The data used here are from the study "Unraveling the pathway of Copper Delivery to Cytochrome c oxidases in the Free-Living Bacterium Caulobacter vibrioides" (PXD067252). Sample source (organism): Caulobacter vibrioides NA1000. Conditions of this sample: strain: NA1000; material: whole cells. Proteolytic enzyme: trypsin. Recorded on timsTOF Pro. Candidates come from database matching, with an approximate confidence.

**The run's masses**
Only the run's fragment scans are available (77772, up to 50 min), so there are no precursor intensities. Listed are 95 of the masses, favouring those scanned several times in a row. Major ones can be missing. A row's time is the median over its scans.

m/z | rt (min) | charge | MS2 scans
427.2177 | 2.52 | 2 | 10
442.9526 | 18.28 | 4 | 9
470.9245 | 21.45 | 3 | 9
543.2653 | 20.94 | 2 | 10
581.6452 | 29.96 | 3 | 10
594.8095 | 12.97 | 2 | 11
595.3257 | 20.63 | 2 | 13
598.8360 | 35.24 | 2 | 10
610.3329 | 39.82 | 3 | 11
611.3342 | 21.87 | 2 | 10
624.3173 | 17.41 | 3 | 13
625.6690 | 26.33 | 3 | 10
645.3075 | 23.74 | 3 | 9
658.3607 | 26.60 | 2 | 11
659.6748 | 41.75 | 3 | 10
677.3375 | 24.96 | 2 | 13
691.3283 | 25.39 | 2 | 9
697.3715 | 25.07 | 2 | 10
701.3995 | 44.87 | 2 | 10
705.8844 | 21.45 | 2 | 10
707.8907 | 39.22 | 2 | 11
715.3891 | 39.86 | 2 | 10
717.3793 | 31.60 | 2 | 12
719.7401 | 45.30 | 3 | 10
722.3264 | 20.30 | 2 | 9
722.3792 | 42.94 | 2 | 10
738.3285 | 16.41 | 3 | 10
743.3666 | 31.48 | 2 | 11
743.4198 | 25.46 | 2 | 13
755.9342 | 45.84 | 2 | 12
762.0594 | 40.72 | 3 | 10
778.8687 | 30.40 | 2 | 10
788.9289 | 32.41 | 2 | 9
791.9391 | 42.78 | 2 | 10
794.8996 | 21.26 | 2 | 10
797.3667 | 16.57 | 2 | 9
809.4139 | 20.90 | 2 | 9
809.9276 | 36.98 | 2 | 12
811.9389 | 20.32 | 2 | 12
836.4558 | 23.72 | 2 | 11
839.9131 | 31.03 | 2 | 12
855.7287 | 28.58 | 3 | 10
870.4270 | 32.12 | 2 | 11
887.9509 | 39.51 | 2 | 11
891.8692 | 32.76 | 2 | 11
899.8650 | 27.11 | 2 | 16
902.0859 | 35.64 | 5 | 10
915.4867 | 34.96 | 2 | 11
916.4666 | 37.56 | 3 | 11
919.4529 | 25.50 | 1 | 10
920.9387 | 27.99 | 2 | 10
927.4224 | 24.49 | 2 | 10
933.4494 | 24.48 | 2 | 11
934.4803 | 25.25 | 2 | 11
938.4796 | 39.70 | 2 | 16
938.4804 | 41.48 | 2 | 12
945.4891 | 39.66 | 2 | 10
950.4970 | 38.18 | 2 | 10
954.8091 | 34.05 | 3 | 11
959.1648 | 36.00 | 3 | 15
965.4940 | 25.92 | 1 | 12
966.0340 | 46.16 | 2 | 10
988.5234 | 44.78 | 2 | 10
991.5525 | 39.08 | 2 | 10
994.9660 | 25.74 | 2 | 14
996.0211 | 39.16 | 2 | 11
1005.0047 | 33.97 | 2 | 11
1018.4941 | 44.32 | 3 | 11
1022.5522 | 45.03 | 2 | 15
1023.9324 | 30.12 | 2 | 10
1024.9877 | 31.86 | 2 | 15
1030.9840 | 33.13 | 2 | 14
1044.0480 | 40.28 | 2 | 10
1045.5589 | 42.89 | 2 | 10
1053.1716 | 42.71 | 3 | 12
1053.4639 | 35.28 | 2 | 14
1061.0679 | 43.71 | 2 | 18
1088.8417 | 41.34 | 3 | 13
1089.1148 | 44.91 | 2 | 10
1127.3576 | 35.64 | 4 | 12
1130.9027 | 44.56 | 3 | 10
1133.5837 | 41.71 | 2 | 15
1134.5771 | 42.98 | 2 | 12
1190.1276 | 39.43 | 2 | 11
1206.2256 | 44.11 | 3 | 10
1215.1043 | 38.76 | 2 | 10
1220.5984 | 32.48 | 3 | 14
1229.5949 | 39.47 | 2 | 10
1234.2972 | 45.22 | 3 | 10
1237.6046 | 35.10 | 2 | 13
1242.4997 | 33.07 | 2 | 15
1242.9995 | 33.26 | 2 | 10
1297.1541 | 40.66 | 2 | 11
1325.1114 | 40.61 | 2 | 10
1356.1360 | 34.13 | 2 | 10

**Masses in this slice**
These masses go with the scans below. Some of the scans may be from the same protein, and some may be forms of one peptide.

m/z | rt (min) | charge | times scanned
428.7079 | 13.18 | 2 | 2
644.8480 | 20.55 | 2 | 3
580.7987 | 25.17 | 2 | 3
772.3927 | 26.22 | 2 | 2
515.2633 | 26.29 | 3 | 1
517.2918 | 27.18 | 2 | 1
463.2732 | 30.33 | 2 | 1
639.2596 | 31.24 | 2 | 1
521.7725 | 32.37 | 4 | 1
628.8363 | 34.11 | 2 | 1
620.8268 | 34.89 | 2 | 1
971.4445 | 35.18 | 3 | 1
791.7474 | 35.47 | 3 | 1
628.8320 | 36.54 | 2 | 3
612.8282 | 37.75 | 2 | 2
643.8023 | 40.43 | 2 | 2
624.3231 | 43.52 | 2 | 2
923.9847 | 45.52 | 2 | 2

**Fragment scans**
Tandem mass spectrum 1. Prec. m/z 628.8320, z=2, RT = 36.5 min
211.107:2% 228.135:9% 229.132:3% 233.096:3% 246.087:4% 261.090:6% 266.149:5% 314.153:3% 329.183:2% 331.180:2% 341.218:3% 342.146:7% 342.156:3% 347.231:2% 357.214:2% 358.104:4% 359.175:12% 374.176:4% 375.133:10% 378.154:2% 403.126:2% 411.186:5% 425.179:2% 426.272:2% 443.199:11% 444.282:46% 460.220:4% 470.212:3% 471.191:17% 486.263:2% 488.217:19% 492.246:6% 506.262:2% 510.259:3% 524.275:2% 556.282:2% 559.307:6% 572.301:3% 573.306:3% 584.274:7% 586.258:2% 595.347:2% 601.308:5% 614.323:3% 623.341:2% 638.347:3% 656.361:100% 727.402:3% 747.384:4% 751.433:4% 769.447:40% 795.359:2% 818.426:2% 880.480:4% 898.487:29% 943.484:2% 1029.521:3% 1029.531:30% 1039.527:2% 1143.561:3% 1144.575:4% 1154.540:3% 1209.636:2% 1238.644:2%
Candidate peptides:
1. LNMELPDPTVK (99%)
Protein: Transcription termination factor Rho (rho, A0A0H3CG88)
Explained peaks:
211.107 b2-NH3
228.135 b2
233.096 ME-CO internal
261.090 ME internal
331.180 a3
342.146 b3-NH3
347.231 y3
359.175 b3
374.176 MEL internal
375.133 NME internal
411.186 PDPT internal
426.272 y4-H2O
444.282 y4
460.220 a4
470.212 b4-H2O
471.191 b4-NH3
488.217 b4
506.262 y9-H2O++
510.259 PDPTV internal
559.307 y5
573.306 a5
584.274 b5-NH3
601.308 b5
638.347 y6-H2O
656.361 y6
751.433 y7-H2O
769.447 y7
880.480 y8-H2O
898.487 y8
1029.531 y9
1143.561 y10

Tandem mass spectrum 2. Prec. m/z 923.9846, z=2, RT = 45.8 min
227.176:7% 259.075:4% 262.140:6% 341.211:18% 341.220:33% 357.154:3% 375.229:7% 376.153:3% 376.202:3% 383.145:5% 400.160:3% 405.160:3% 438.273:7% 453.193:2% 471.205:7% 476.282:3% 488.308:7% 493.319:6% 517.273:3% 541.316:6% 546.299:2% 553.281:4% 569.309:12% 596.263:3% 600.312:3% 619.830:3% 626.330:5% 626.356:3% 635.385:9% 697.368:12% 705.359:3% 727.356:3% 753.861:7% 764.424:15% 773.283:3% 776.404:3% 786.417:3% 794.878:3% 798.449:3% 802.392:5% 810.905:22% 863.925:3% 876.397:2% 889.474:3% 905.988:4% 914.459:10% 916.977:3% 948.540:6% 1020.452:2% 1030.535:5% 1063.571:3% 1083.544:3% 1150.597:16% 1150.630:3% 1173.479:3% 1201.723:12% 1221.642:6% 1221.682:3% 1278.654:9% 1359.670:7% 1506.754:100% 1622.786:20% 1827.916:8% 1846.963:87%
Candidate peptides:
1. ILNPMGASDAIEFLLDK (99%)
Protein: Transcription termination factor Rho (rho, A0A0H3CG88)
Explained peaks:
227.176 b2
262.140 y2
341.220 b3
375.229 y3
438.273 b4
488.308 y4
541.316 a5
569.309 b5
626.330 b6
635.385 y5
697.368 b7
705.359 y13++
764.424 y6
802.392 y15-NH3++
810.905 y15++
948.540 y8
1063.571 y9
1083.544 b11
1150.597 y10
1221.642 y11
1278.654 y12
1359.670 b13
1506.754 y14
1846.963 prec

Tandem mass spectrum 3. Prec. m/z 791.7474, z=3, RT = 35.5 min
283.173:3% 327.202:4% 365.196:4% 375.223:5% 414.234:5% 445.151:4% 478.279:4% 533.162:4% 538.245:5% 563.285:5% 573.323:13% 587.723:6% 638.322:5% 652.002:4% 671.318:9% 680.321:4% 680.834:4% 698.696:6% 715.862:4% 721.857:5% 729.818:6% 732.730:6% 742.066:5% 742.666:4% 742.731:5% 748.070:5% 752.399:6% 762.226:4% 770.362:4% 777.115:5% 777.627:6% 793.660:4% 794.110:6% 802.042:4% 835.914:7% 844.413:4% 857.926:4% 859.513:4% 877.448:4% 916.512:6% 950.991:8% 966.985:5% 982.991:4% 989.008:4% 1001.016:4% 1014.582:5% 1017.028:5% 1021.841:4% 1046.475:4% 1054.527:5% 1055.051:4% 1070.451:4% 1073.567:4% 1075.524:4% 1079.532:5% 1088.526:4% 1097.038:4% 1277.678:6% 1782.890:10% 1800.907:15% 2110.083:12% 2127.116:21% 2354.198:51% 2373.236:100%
Candidate peptides:
1. QVLHC[Carbamidomethyl]EALGVDHVGATLPTKID (90%)
Protein: tRNA uridine(34) hydroxylase (trhO, B8H3F9)
Explained peaks:
327.202 PTK internal
365.196 HVGA internal
375.223 y3
478.279 b4
573.323 y5
671.318 b12-H2O++
680.321 b12++
835.914 b16-NH3++
844.413 b16++
1014.582 y10
1017.028 y19++
1055.051 b20-H2O++
1073.567 y20++
1782.890 b17-H2O
1800.907 b17
2110.083 b20-NH3
2127.116 b20
2373.236 prec

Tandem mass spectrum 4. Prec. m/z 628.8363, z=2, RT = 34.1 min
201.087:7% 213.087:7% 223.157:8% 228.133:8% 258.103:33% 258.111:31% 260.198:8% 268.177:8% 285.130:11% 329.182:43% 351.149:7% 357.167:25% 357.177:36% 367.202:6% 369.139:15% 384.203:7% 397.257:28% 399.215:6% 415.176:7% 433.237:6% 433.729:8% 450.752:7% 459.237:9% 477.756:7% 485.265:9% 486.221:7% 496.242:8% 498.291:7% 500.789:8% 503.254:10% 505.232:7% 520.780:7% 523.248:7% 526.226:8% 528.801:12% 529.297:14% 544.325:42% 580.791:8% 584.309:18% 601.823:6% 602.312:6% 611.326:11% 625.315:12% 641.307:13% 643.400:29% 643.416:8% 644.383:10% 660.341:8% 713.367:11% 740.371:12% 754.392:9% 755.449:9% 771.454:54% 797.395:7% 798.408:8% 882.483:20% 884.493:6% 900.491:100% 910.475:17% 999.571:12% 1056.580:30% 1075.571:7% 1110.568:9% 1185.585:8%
Candidate peptides:
1. AEGVEQVFHLK (99%)
Protein: tRNA uridine(34) hydroxylase (trhO, B8H3F9)
Explained peaks:
201.087 b2
228.133 QV internal
258.111 b3
260.198 y2
329.182 a4
357.177 b4
384.203 VFH internal
397.257 y3
450.752 y7++
486.221 b5
528.801 y9++
544.325 y4
584.309 y10-H2O++
643.400 y5
771.454 y6
882.483 y7-H2O
900.491 y7
999.571 y8
1056.580 y9
1110.568 b10

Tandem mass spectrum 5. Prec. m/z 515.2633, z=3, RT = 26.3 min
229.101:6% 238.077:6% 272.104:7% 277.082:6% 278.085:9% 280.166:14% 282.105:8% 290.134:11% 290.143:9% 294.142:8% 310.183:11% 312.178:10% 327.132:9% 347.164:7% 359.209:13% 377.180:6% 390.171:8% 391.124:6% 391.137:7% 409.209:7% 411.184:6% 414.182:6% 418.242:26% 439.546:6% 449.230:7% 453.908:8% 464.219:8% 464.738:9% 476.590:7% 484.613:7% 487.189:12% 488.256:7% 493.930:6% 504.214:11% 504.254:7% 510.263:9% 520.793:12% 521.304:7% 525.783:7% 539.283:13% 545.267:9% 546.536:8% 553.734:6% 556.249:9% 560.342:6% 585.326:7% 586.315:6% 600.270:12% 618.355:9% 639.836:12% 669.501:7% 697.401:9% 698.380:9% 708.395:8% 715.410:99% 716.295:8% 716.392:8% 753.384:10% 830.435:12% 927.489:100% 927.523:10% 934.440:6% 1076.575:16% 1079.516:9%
Candidate peptides:
1. LNM[Oxidation]ELPDPTVKDR (99%)
Protein: Transcription termination factor Rho (rho, A0A0H3CG88)
Explained peaks:
290.143 y2
390.171 M[Oxidation]EL internal
411.184 PDPT internal
418.242 y3
487.189 b4-NH3
493.930 prec-CH4SO+++
504.214 b4
520.793 y9++
600.270 b5-NH3
618.355 y5
697.401 y6-H2O
698.380 y6-NH3
715.410 y6
830.435 y7
927.489 y8

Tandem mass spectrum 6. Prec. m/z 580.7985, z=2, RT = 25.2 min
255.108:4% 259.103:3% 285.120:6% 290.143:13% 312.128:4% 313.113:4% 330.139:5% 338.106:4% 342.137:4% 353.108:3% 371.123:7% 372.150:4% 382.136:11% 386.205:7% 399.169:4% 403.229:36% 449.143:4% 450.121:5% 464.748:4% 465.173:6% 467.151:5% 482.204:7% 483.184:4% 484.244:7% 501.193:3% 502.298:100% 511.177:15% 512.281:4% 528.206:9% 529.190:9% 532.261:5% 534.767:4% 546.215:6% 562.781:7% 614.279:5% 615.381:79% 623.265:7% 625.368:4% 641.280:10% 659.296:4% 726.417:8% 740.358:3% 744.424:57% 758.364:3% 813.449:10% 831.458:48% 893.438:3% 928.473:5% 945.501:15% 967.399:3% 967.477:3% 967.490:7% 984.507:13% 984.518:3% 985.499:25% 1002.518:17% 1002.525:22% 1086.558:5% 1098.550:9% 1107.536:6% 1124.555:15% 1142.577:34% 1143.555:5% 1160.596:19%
Candidate peptides:
1. GTGNSEIVLDR (99%)
Protein: Transcription termination factor Rho (rho, A0A0H3CG88)
Explained peaks:
259.103 GNS internal
290.143 y2
312.128 b4-H2O
313.113 b4-NH3
330.139 b4
386.205 y3-NH3
399.169 b5-H2O
403.229 y3
464.748 y8-NH3++
502.298 y4
528.206 b6-H2O
529.190 b6-NH3
546.215 b6
615.381 y5
641.280 b7-H2O
659.296 b7
726.417 y6-H2O
740.358 b8-H2O
744.424 y6
758.364 b8
813.449 y7-H2O
831.458 y7
928.473 y8-NH3
945.501 y8
984.507 y9-H2O
985.499 y9-NH3
1002.518 y9
1086.558 y10-NH3

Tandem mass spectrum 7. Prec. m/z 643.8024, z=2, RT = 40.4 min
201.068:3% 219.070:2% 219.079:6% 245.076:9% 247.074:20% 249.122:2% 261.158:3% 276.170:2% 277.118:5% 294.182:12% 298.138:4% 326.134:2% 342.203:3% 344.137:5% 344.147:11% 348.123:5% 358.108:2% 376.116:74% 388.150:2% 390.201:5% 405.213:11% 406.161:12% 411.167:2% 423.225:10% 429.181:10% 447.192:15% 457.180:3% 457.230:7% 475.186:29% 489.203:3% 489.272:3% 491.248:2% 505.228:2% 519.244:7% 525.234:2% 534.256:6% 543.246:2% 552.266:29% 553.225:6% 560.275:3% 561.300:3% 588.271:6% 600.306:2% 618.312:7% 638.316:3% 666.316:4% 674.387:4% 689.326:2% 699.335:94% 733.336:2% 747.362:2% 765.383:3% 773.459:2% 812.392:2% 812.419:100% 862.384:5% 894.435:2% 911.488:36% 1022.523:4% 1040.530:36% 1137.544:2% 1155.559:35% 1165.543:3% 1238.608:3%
Candidate peptides:
1. MDEVIFEEFK (99%)
Protein: Transcription termination factor Rho (rho, A0A0H3CG88)
Explained peaks:
219.079 a2
245.076 DE internal
247.074 b2
249.122 FE-CO internal
261.158 IF internal
276.170 y2-H2O
277.118 FE internal
294.182 y2
326.134 DEV-H2O internal
342.203 EVI internal
344.147 DEV internal
348.123 a3
358.108 b3-H2O
376.116 b3
388.150 FEE-H2O internal
390.201 IFE internal
405.213 y3-H2O
406.161 FEE internal
423.225 y3
447.192 a4
457.180 b4-H2O
457.230 DEVI internal
475.186 b4
489.272 EVIF internal
519.244 IFEE internal
534.256 y4-H2O
552.266 y4
553.225 FEEF internal
560.275 a5
588.271 b5
699.335 y5
812.419 y6
911.488 y7
1022.523 y8-H2O
1040.530 y8
1137.544 y9-H2O
1155.559 y9

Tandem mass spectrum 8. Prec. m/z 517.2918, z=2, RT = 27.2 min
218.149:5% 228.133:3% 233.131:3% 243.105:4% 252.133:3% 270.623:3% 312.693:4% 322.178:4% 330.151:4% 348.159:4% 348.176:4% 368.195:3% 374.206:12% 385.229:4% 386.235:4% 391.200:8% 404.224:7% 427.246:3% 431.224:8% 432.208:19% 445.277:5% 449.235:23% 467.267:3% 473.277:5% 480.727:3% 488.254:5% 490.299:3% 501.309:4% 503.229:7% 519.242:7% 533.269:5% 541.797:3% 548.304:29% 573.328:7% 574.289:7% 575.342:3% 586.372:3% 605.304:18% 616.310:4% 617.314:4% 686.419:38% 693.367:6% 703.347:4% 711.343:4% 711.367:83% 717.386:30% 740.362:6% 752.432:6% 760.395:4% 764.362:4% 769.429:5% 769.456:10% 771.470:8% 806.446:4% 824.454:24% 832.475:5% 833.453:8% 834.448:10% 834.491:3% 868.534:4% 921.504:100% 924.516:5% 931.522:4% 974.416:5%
Candidate peptides:
1. TVM[Oxidation]LQNIAK (90%)
Protein: Transcription termination factor Rho (rho, A0A0H3CG88)
Explained peaks:
218.149 y2
330.151 b3-H2O
348.159 b3
445.277 y4
573.328 y5
686.419 y6
703.347 b6
752.432 b7-CH4SO
769.456 y7-CH4SO
833.453 y7
Looks chimeric with: IPIYVQSSK (2+, m/z 517.80): y4 449.235, y5 548.304, y6 711.367, y7 824.454, y8 921.504

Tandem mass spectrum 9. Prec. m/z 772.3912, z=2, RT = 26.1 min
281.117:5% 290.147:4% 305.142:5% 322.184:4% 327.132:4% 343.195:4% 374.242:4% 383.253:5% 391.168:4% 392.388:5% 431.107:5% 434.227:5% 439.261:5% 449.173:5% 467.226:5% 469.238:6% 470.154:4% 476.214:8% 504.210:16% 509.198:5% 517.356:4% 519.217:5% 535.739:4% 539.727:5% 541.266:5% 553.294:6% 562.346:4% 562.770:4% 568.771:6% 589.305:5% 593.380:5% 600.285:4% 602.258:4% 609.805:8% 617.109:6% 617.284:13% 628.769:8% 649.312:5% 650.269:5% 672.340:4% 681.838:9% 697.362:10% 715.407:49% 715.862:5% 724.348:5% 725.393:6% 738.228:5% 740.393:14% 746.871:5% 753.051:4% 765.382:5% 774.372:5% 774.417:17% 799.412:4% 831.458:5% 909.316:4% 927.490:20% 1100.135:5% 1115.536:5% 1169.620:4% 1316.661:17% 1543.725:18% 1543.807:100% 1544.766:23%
Same neutral mass as scan 5, at another charge and at about the same time. The peaks in common include scan 5's b4, y2, y6 and y8.
Candidate peptides:
1. LNM[Oxidation]ELPDPTVKDR (99%)
Protein: Transcription termination factor Rho (rho, A0A0H3CG88)
Explained peaks:
290.147 y2
476.214 a4
504.210 b4
589.305 a5
617.284 b5
715.407 y6
715.862 y12++
740.393 prec-CH4SO++
765.382 b7-CH4SO
927.490 y8
1169.620 y10
1316.661 y11

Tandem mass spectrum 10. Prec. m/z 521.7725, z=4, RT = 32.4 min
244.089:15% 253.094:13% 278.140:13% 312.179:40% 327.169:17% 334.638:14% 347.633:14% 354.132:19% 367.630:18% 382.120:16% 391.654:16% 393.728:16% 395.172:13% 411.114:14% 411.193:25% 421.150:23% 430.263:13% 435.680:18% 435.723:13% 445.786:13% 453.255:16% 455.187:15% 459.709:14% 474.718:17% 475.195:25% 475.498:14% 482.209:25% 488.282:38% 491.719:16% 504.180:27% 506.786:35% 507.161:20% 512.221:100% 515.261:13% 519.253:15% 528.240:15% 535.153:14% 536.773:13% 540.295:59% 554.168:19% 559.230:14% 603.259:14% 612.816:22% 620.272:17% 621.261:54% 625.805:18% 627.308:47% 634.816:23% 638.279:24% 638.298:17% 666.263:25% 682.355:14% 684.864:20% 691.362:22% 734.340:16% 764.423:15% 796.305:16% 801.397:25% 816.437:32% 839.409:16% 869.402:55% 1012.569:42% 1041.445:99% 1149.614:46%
Candidate peptides:
1. QGHDTVLSPHPVLYLDHR (90%)
Protein: beta-N-acetylhexosaminidase (CCNA_00456, A0A0H3C3S4)
Explained peaks:
312.179 y2
411.193 b8-NH3++
421.150 b4-NH3
506.786 y8++
528.240 b10-NH3++
540.295 y4
620.272 b6-H2O
621.261 b6-NH3
625.805 b12-H2O++
634.816 b12++
638.298 b6
682.355 b13-H2O++
691.362 b13++
734.340 b7-NH3
764.423 y13-H2O++
816.437 y6
1012.569 y8
1149.614 y9

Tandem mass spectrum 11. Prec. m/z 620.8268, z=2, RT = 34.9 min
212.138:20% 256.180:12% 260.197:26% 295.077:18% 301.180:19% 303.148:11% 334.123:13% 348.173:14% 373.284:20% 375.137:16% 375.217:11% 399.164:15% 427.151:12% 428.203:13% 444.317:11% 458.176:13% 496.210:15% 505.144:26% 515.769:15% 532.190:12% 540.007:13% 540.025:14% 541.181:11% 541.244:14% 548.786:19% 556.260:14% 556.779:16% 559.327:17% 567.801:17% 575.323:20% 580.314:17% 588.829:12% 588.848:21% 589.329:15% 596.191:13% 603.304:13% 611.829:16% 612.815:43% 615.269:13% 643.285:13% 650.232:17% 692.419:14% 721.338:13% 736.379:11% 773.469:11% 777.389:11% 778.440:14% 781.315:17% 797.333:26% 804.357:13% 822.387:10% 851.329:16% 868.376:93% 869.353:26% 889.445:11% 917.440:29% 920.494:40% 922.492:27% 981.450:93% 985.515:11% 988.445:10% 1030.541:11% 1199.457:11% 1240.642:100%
Candidate peptides:
1. KQDM[Oxidation]MFAILK (70%)
2. KQDMM[Oxidation]FAILK (15%)
Positional isomers that this scan does not fully resolve.
Protein: Transcription termination factor Rho (rho, A0A0H3CG88)
Explained peaks (best match):
260.197 y2
373.284 y3
399.164 b6++
444.317 y4
541.181 DM[Oxidation]MF internal
556.779 y9++
588.829 prec-CH4SO++
589.329 prec-CH4SO++ isotope
611.829 prec-H2O++
797.333 b6
851.329 b7-NH3
868.376 b7
920.494 y8-CH4SO
981.450 b8
1030.541 b9-CH4SO
1240.642 prec

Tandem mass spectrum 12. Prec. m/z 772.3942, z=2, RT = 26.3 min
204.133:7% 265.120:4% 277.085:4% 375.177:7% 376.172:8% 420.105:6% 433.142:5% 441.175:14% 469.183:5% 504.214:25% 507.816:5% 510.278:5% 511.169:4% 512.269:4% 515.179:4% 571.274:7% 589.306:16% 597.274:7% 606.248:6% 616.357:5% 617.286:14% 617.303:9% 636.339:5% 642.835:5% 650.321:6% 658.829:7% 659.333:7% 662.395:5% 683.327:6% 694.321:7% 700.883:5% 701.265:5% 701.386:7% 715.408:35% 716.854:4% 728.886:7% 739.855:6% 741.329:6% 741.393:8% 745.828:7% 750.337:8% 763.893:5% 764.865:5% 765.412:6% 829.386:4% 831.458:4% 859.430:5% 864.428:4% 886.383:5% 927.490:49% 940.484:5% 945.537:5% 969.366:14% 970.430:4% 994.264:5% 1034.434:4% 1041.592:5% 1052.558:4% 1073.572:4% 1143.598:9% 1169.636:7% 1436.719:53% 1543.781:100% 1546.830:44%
Same neutral mass as scan 5, in a different charge state and at about the same time. Recurring here: that scan's b4, y6 and y8.
Candidate peptides:
1. LNM[Oxidation]ELPDPTVKDR (90%)
Protein: Transcription termination factor Rho (rho, A0A0H3CG88)
Explained peaks:
375.177 b3
504.214 b4
512.269 y9-NH3++
589.306 a5
617.303 b5
650.321 y11-NH3++
658.829 y11++
659.333 y11++ isotope
715.408 y6
763.893 prec-NH3++
829.386 b7
927.490 y8
1169.636 y10
1543.781 prec

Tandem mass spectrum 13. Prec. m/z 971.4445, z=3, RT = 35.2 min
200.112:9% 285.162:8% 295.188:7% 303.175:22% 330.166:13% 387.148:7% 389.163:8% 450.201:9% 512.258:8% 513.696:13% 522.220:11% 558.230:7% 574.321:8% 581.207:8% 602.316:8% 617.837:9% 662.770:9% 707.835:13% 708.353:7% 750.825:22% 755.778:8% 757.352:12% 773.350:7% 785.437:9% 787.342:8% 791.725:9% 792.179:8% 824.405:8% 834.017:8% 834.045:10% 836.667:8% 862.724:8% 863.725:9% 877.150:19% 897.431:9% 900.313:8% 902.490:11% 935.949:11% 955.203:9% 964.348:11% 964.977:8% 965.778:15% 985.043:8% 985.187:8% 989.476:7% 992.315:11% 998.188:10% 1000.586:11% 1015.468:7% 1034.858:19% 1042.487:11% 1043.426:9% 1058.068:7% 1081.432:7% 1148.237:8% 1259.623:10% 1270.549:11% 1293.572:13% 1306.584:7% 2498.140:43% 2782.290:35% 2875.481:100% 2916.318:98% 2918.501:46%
Candidate peptides:
1. MPVSPQDQASPLYVEGVAC[Carbamidomethyl]PAC[Carbamidomethyl]HDQR (60%)
2. something else (40%)
Protein: tRNA uridine(34) hydroxylase (trhO, B8H3F9), if the peptide is right
Explained peaks:
303.175 y2
512.258 b5
513.696 y8-NH3++
522.220 y8++
965.778 prec-NH3+++
1015.468 y18++
1043.426 y8
1270.549 y11
2498.140 y22

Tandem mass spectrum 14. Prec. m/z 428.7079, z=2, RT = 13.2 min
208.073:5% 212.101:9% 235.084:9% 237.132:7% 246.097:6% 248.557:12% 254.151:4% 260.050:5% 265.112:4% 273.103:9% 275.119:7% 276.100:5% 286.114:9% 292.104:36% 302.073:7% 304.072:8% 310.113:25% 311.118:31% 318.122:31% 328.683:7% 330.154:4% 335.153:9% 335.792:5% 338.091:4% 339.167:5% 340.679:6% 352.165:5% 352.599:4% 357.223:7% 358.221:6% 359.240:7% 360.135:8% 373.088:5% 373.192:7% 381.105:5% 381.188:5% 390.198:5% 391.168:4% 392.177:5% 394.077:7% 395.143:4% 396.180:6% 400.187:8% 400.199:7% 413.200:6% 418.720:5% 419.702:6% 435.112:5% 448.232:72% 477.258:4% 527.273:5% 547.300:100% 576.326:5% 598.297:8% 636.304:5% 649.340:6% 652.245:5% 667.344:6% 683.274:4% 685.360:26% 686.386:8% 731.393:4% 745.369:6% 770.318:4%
Candidate peptides:
1. GDHVLC[Carbamidomethyl]R (98%)
Protein: tRNA uridine(34) hydroxylase (trhO, B8H3F9)
Explained peaks:
237.132 HV internal
292.104 b3-H2O
310.113 b3
318.122 y2-NH3
335.153 y2
373.192 VLC[Carbamidomethyl] internal
391.168 b4-H2O
400.199 y6++
419.702 prec-H2O++
448.232 y3
547.300 y4

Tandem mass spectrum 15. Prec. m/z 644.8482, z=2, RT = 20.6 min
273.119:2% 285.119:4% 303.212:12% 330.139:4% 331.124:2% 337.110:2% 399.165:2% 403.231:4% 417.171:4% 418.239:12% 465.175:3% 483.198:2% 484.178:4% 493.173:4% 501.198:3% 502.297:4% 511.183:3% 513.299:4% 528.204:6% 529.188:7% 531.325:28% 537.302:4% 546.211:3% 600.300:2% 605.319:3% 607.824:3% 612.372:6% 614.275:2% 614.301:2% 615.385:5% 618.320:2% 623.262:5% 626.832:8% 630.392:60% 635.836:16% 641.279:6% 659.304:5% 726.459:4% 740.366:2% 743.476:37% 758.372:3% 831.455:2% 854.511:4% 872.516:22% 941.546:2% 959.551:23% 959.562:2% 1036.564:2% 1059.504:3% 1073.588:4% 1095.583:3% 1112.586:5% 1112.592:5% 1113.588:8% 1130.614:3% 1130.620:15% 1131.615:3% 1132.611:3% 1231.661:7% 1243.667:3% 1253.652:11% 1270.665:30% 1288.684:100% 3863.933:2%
Relative to scan 6, this peptide measures about 128.10 Da heavier. Recurring here: scan 6's b4, b6, b7 and b8. Moved by the same mass: scan 6's y2 to 418.239 (y3 here), y3 to 531.325 (y4 here), y4 to 630.392 (y5 here), y5 to 743.476 (y6 here), y6 to 872.516 (y7 here).
Candidate peptides:
1. GTGNSEIVLDRK (99%)
Protein: Transcription termination factor Rho (rho, A0A0H3CG88)
Explained peaks:
273.119 TGN internal
303.212 y2
330.139 b4
331.124 NSE internal
399.165 b5-H2O
417.171 b5
418.239 y3
528.204 b6-H2O
529.188 b6-NH3
531.325 y4
537.302 y9++
546.211 b6
607.824 y11-NH3++
630.392 y5
635.836 prec-H2O++
641.279 b7-H2O
659.304 b7
726.459 y6-NH3
740.366 b8-H2O
743.476 y6
758.372 b8
854.511 y7-H2O
872.516 y7
941.546 y8-H2O
959.551 y8
1073.588 y9
1112.592 y10-H2O
1113.588 y10-NH3
1130.614 y10
1131.615 y10 isotope
1132.611 y10 2nd isotope
1231.661 y11
1288.684 prec

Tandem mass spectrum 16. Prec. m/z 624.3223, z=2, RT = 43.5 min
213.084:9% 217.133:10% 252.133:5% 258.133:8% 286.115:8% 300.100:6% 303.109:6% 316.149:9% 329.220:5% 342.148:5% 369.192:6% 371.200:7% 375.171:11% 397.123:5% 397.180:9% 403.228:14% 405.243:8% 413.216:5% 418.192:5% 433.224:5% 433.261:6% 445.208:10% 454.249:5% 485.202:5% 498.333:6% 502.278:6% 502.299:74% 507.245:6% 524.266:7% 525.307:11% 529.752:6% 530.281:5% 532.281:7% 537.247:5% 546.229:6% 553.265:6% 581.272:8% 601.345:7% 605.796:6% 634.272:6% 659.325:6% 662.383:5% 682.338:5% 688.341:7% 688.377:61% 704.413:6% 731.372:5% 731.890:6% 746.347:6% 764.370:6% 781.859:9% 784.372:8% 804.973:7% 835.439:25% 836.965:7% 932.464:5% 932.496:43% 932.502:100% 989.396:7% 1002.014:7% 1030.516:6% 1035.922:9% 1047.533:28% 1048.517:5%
Candidate peptides:
1. SLDPFWVVER (99%)
Protein: beta-N-acetylhexosaminidase (CCNA_00456, A0A0H3C3S4)
Explained peaks:
316.149 b3
403.228 y3
433.224 FWV internal
502.299 y4
524.266 y8++
688.377 y5
746.347 b6
835.439 y6
932.502 y7
1030.516 y8-NH3
1047.533 y8

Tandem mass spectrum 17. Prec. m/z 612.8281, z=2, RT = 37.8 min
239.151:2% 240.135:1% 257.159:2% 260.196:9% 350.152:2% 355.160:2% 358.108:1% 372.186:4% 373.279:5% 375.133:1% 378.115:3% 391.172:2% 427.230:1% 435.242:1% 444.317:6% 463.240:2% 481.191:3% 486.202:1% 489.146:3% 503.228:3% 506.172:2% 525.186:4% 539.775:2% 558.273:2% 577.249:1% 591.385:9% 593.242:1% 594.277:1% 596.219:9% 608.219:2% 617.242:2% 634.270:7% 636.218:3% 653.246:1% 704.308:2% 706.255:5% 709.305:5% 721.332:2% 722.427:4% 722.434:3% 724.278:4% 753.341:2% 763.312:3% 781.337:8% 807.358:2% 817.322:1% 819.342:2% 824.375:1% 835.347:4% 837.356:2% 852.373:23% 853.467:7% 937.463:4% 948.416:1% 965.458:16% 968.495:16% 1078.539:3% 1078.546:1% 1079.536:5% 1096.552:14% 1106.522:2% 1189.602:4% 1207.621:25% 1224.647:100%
Candidate peptides:
1. KQDMMFAILK (99%)
Protein: Transcription termination factor Rho (rho, A0A0H3CG88)
Explained peaks:
239.151 b2-H2O
240.135 b2-NH3
257.159 b2
260.196 y2
350.152 MFA internal
355.160 b3-NH3
372.186 b3
373.279 y3
375.133 QDM internal
378.115 DMM internal
391.172 b6++
444.317 y4
463.240 MFAI internal
481.191 MMFA internal
486.202 b4-NH3
503.228 b4
506.172 QDMM internal
525.186 DMMF internal
539.775 b9++
591.385 y5
617.242 b5-NH3
634.270 b5
722.427 y6
753.341 a6
781.337 b6
824.375 a7
835.347 b7-NH3
852.373 b7
853.467 y7
937.463 a8
965.458 b8
968.495 y8
1078.539 b9
1096.552 y9
1224.647 prec

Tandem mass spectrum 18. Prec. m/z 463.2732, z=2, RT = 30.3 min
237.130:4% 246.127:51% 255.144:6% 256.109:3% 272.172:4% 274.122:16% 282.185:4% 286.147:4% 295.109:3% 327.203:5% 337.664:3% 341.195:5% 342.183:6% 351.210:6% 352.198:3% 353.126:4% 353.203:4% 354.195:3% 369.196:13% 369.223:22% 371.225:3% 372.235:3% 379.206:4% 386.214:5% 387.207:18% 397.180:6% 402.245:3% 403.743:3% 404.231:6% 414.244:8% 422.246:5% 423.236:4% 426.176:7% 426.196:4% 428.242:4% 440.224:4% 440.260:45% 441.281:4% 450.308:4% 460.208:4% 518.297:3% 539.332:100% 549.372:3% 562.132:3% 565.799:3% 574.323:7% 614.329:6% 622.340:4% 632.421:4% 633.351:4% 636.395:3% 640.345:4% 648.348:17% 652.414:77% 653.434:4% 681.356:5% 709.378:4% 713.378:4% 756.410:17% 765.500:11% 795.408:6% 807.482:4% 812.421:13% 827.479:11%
Candidate peptides:
1. C[Carbamidomethyl]LIVAPPR (90%)
Protein: Transcription termination factor Rho (rho, A0A0H3CG88)
Explained peaks:
246.127 a2
255.144 y2-NH3
256.109 b2-H2O
272.172 y2
274.122 b2
352.198 y3-NH3
369.196 b3-H2O
369.223 y3
387.207 b3
423.236 y4-NH3
440.260 y4
539.332 y5
652.414 y6
765.500 y7

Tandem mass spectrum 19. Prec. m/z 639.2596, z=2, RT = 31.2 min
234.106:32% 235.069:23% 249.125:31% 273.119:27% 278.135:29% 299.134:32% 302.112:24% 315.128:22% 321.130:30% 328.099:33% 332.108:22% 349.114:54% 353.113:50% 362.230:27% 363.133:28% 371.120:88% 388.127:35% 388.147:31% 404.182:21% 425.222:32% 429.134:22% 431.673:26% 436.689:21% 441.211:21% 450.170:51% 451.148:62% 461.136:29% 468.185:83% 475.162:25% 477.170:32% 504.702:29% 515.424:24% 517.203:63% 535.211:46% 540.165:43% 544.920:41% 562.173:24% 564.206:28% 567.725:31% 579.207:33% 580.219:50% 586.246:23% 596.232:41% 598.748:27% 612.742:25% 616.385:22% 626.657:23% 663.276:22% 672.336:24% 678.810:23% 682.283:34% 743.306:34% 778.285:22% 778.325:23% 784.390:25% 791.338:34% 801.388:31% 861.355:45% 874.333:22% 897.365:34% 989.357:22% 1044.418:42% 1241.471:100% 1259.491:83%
Candidate peptides:
1. TNGDFFQSM[Oxidation]NT (99%)
Protein: Transcription termination factor Rho (rho, A0A0H3CG88)
Explained peaks:
234.106 y2
273.119 b3
349.114 SM[Oxidation]N internal
363.133 y3-H2O
371.120 b4-NH3
388.147 b4
450.170 y4-H2O
451.148 y4-NH3
468.185 y4
517.203 b5-H2O
535.211 b5
579.207 y5-NH3
596.232 y5
682.283 b6
743.306 y6
897.365 b8
1044.418 b9

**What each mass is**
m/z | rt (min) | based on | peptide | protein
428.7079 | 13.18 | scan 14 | GDHVLC[Carbamidomethyl]R | trhO
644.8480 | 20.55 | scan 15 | GTGNSEIVLDRK | rho
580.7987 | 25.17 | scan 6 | GTGNSEIVLDR | rho
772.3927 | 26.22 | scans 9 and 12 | LNM[Oxidation]ELPDPTVKDR | rho
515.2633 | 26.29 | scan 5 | LNM[Oxidation]ELPDPTVKDR | rho
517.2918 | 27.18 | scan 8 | TVM[Oxidation]LQNIAK | rho
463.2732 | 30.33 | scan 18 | C[Carbamidomethyl]LIVAPPR | rho
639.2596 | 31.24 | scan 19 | TNGDFFQSM[Oxidation]NT | rho
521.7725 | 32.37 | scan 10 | QGHDTVLSPHPVLYLDHR | beta-N-acetylhexosaminidase (A0A0H3C3S4)
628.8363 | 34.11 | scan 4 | AEGVEQVFHLK | trhO
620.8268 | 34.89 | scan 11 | KQDM[Oxidation]MFAILK (site uncertain) | rho
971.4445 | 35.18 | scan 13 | MPVSPQDQASPLYVEGVAC[Carbamidomethyl]PAC[Carbamidomethyl]HDQR (uncertain) | trhO, if the peptide is right
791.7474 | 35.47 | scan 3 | QVLHC[Carbamidomethyl]EALGVDHVGATLPTKID | trhO
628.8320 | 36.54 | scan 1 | LNMELPDPTVK | rho
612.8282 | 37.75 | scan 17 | KQDMMFAILK | rho
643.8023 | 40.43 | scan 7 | MDEVIFEEFK | rho
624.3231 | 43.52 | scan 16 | SLDPFWVVER | beta-N-acetylhexosaminidase (A0A0H3C3S4)
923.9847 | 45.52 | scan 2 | ILNPMGASDAIEFLLDK | rho

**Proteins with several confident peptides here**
- Scans 1, 2, 5, 6, 7, 8, 9, 11, 12, 15, 17, 18 and 19: 10 peptides of Transcription termination factor Rho (rho, A0A0H3CG88). These scans cover residues 90-99, 204-216, 233-240, 244-252, 386-407, 445-461 and 467-477 of its 477 residues.
- Scans 3, 4 and 14: 3 peptides of tRNA uridine(34) hydroxylase (trhO, B8H3F9). These scans cover residues 198-208, 245-251 and 294-315 of its 315 residues. Scan 13 may belong here too.
- Scans 10 and 16: 2 peptides of beta-N-acetylhexosaminidase (CCNA_00456, A0A0H3C3S4). These scans cover residues 403-420 and 741-750 of its 757 residues.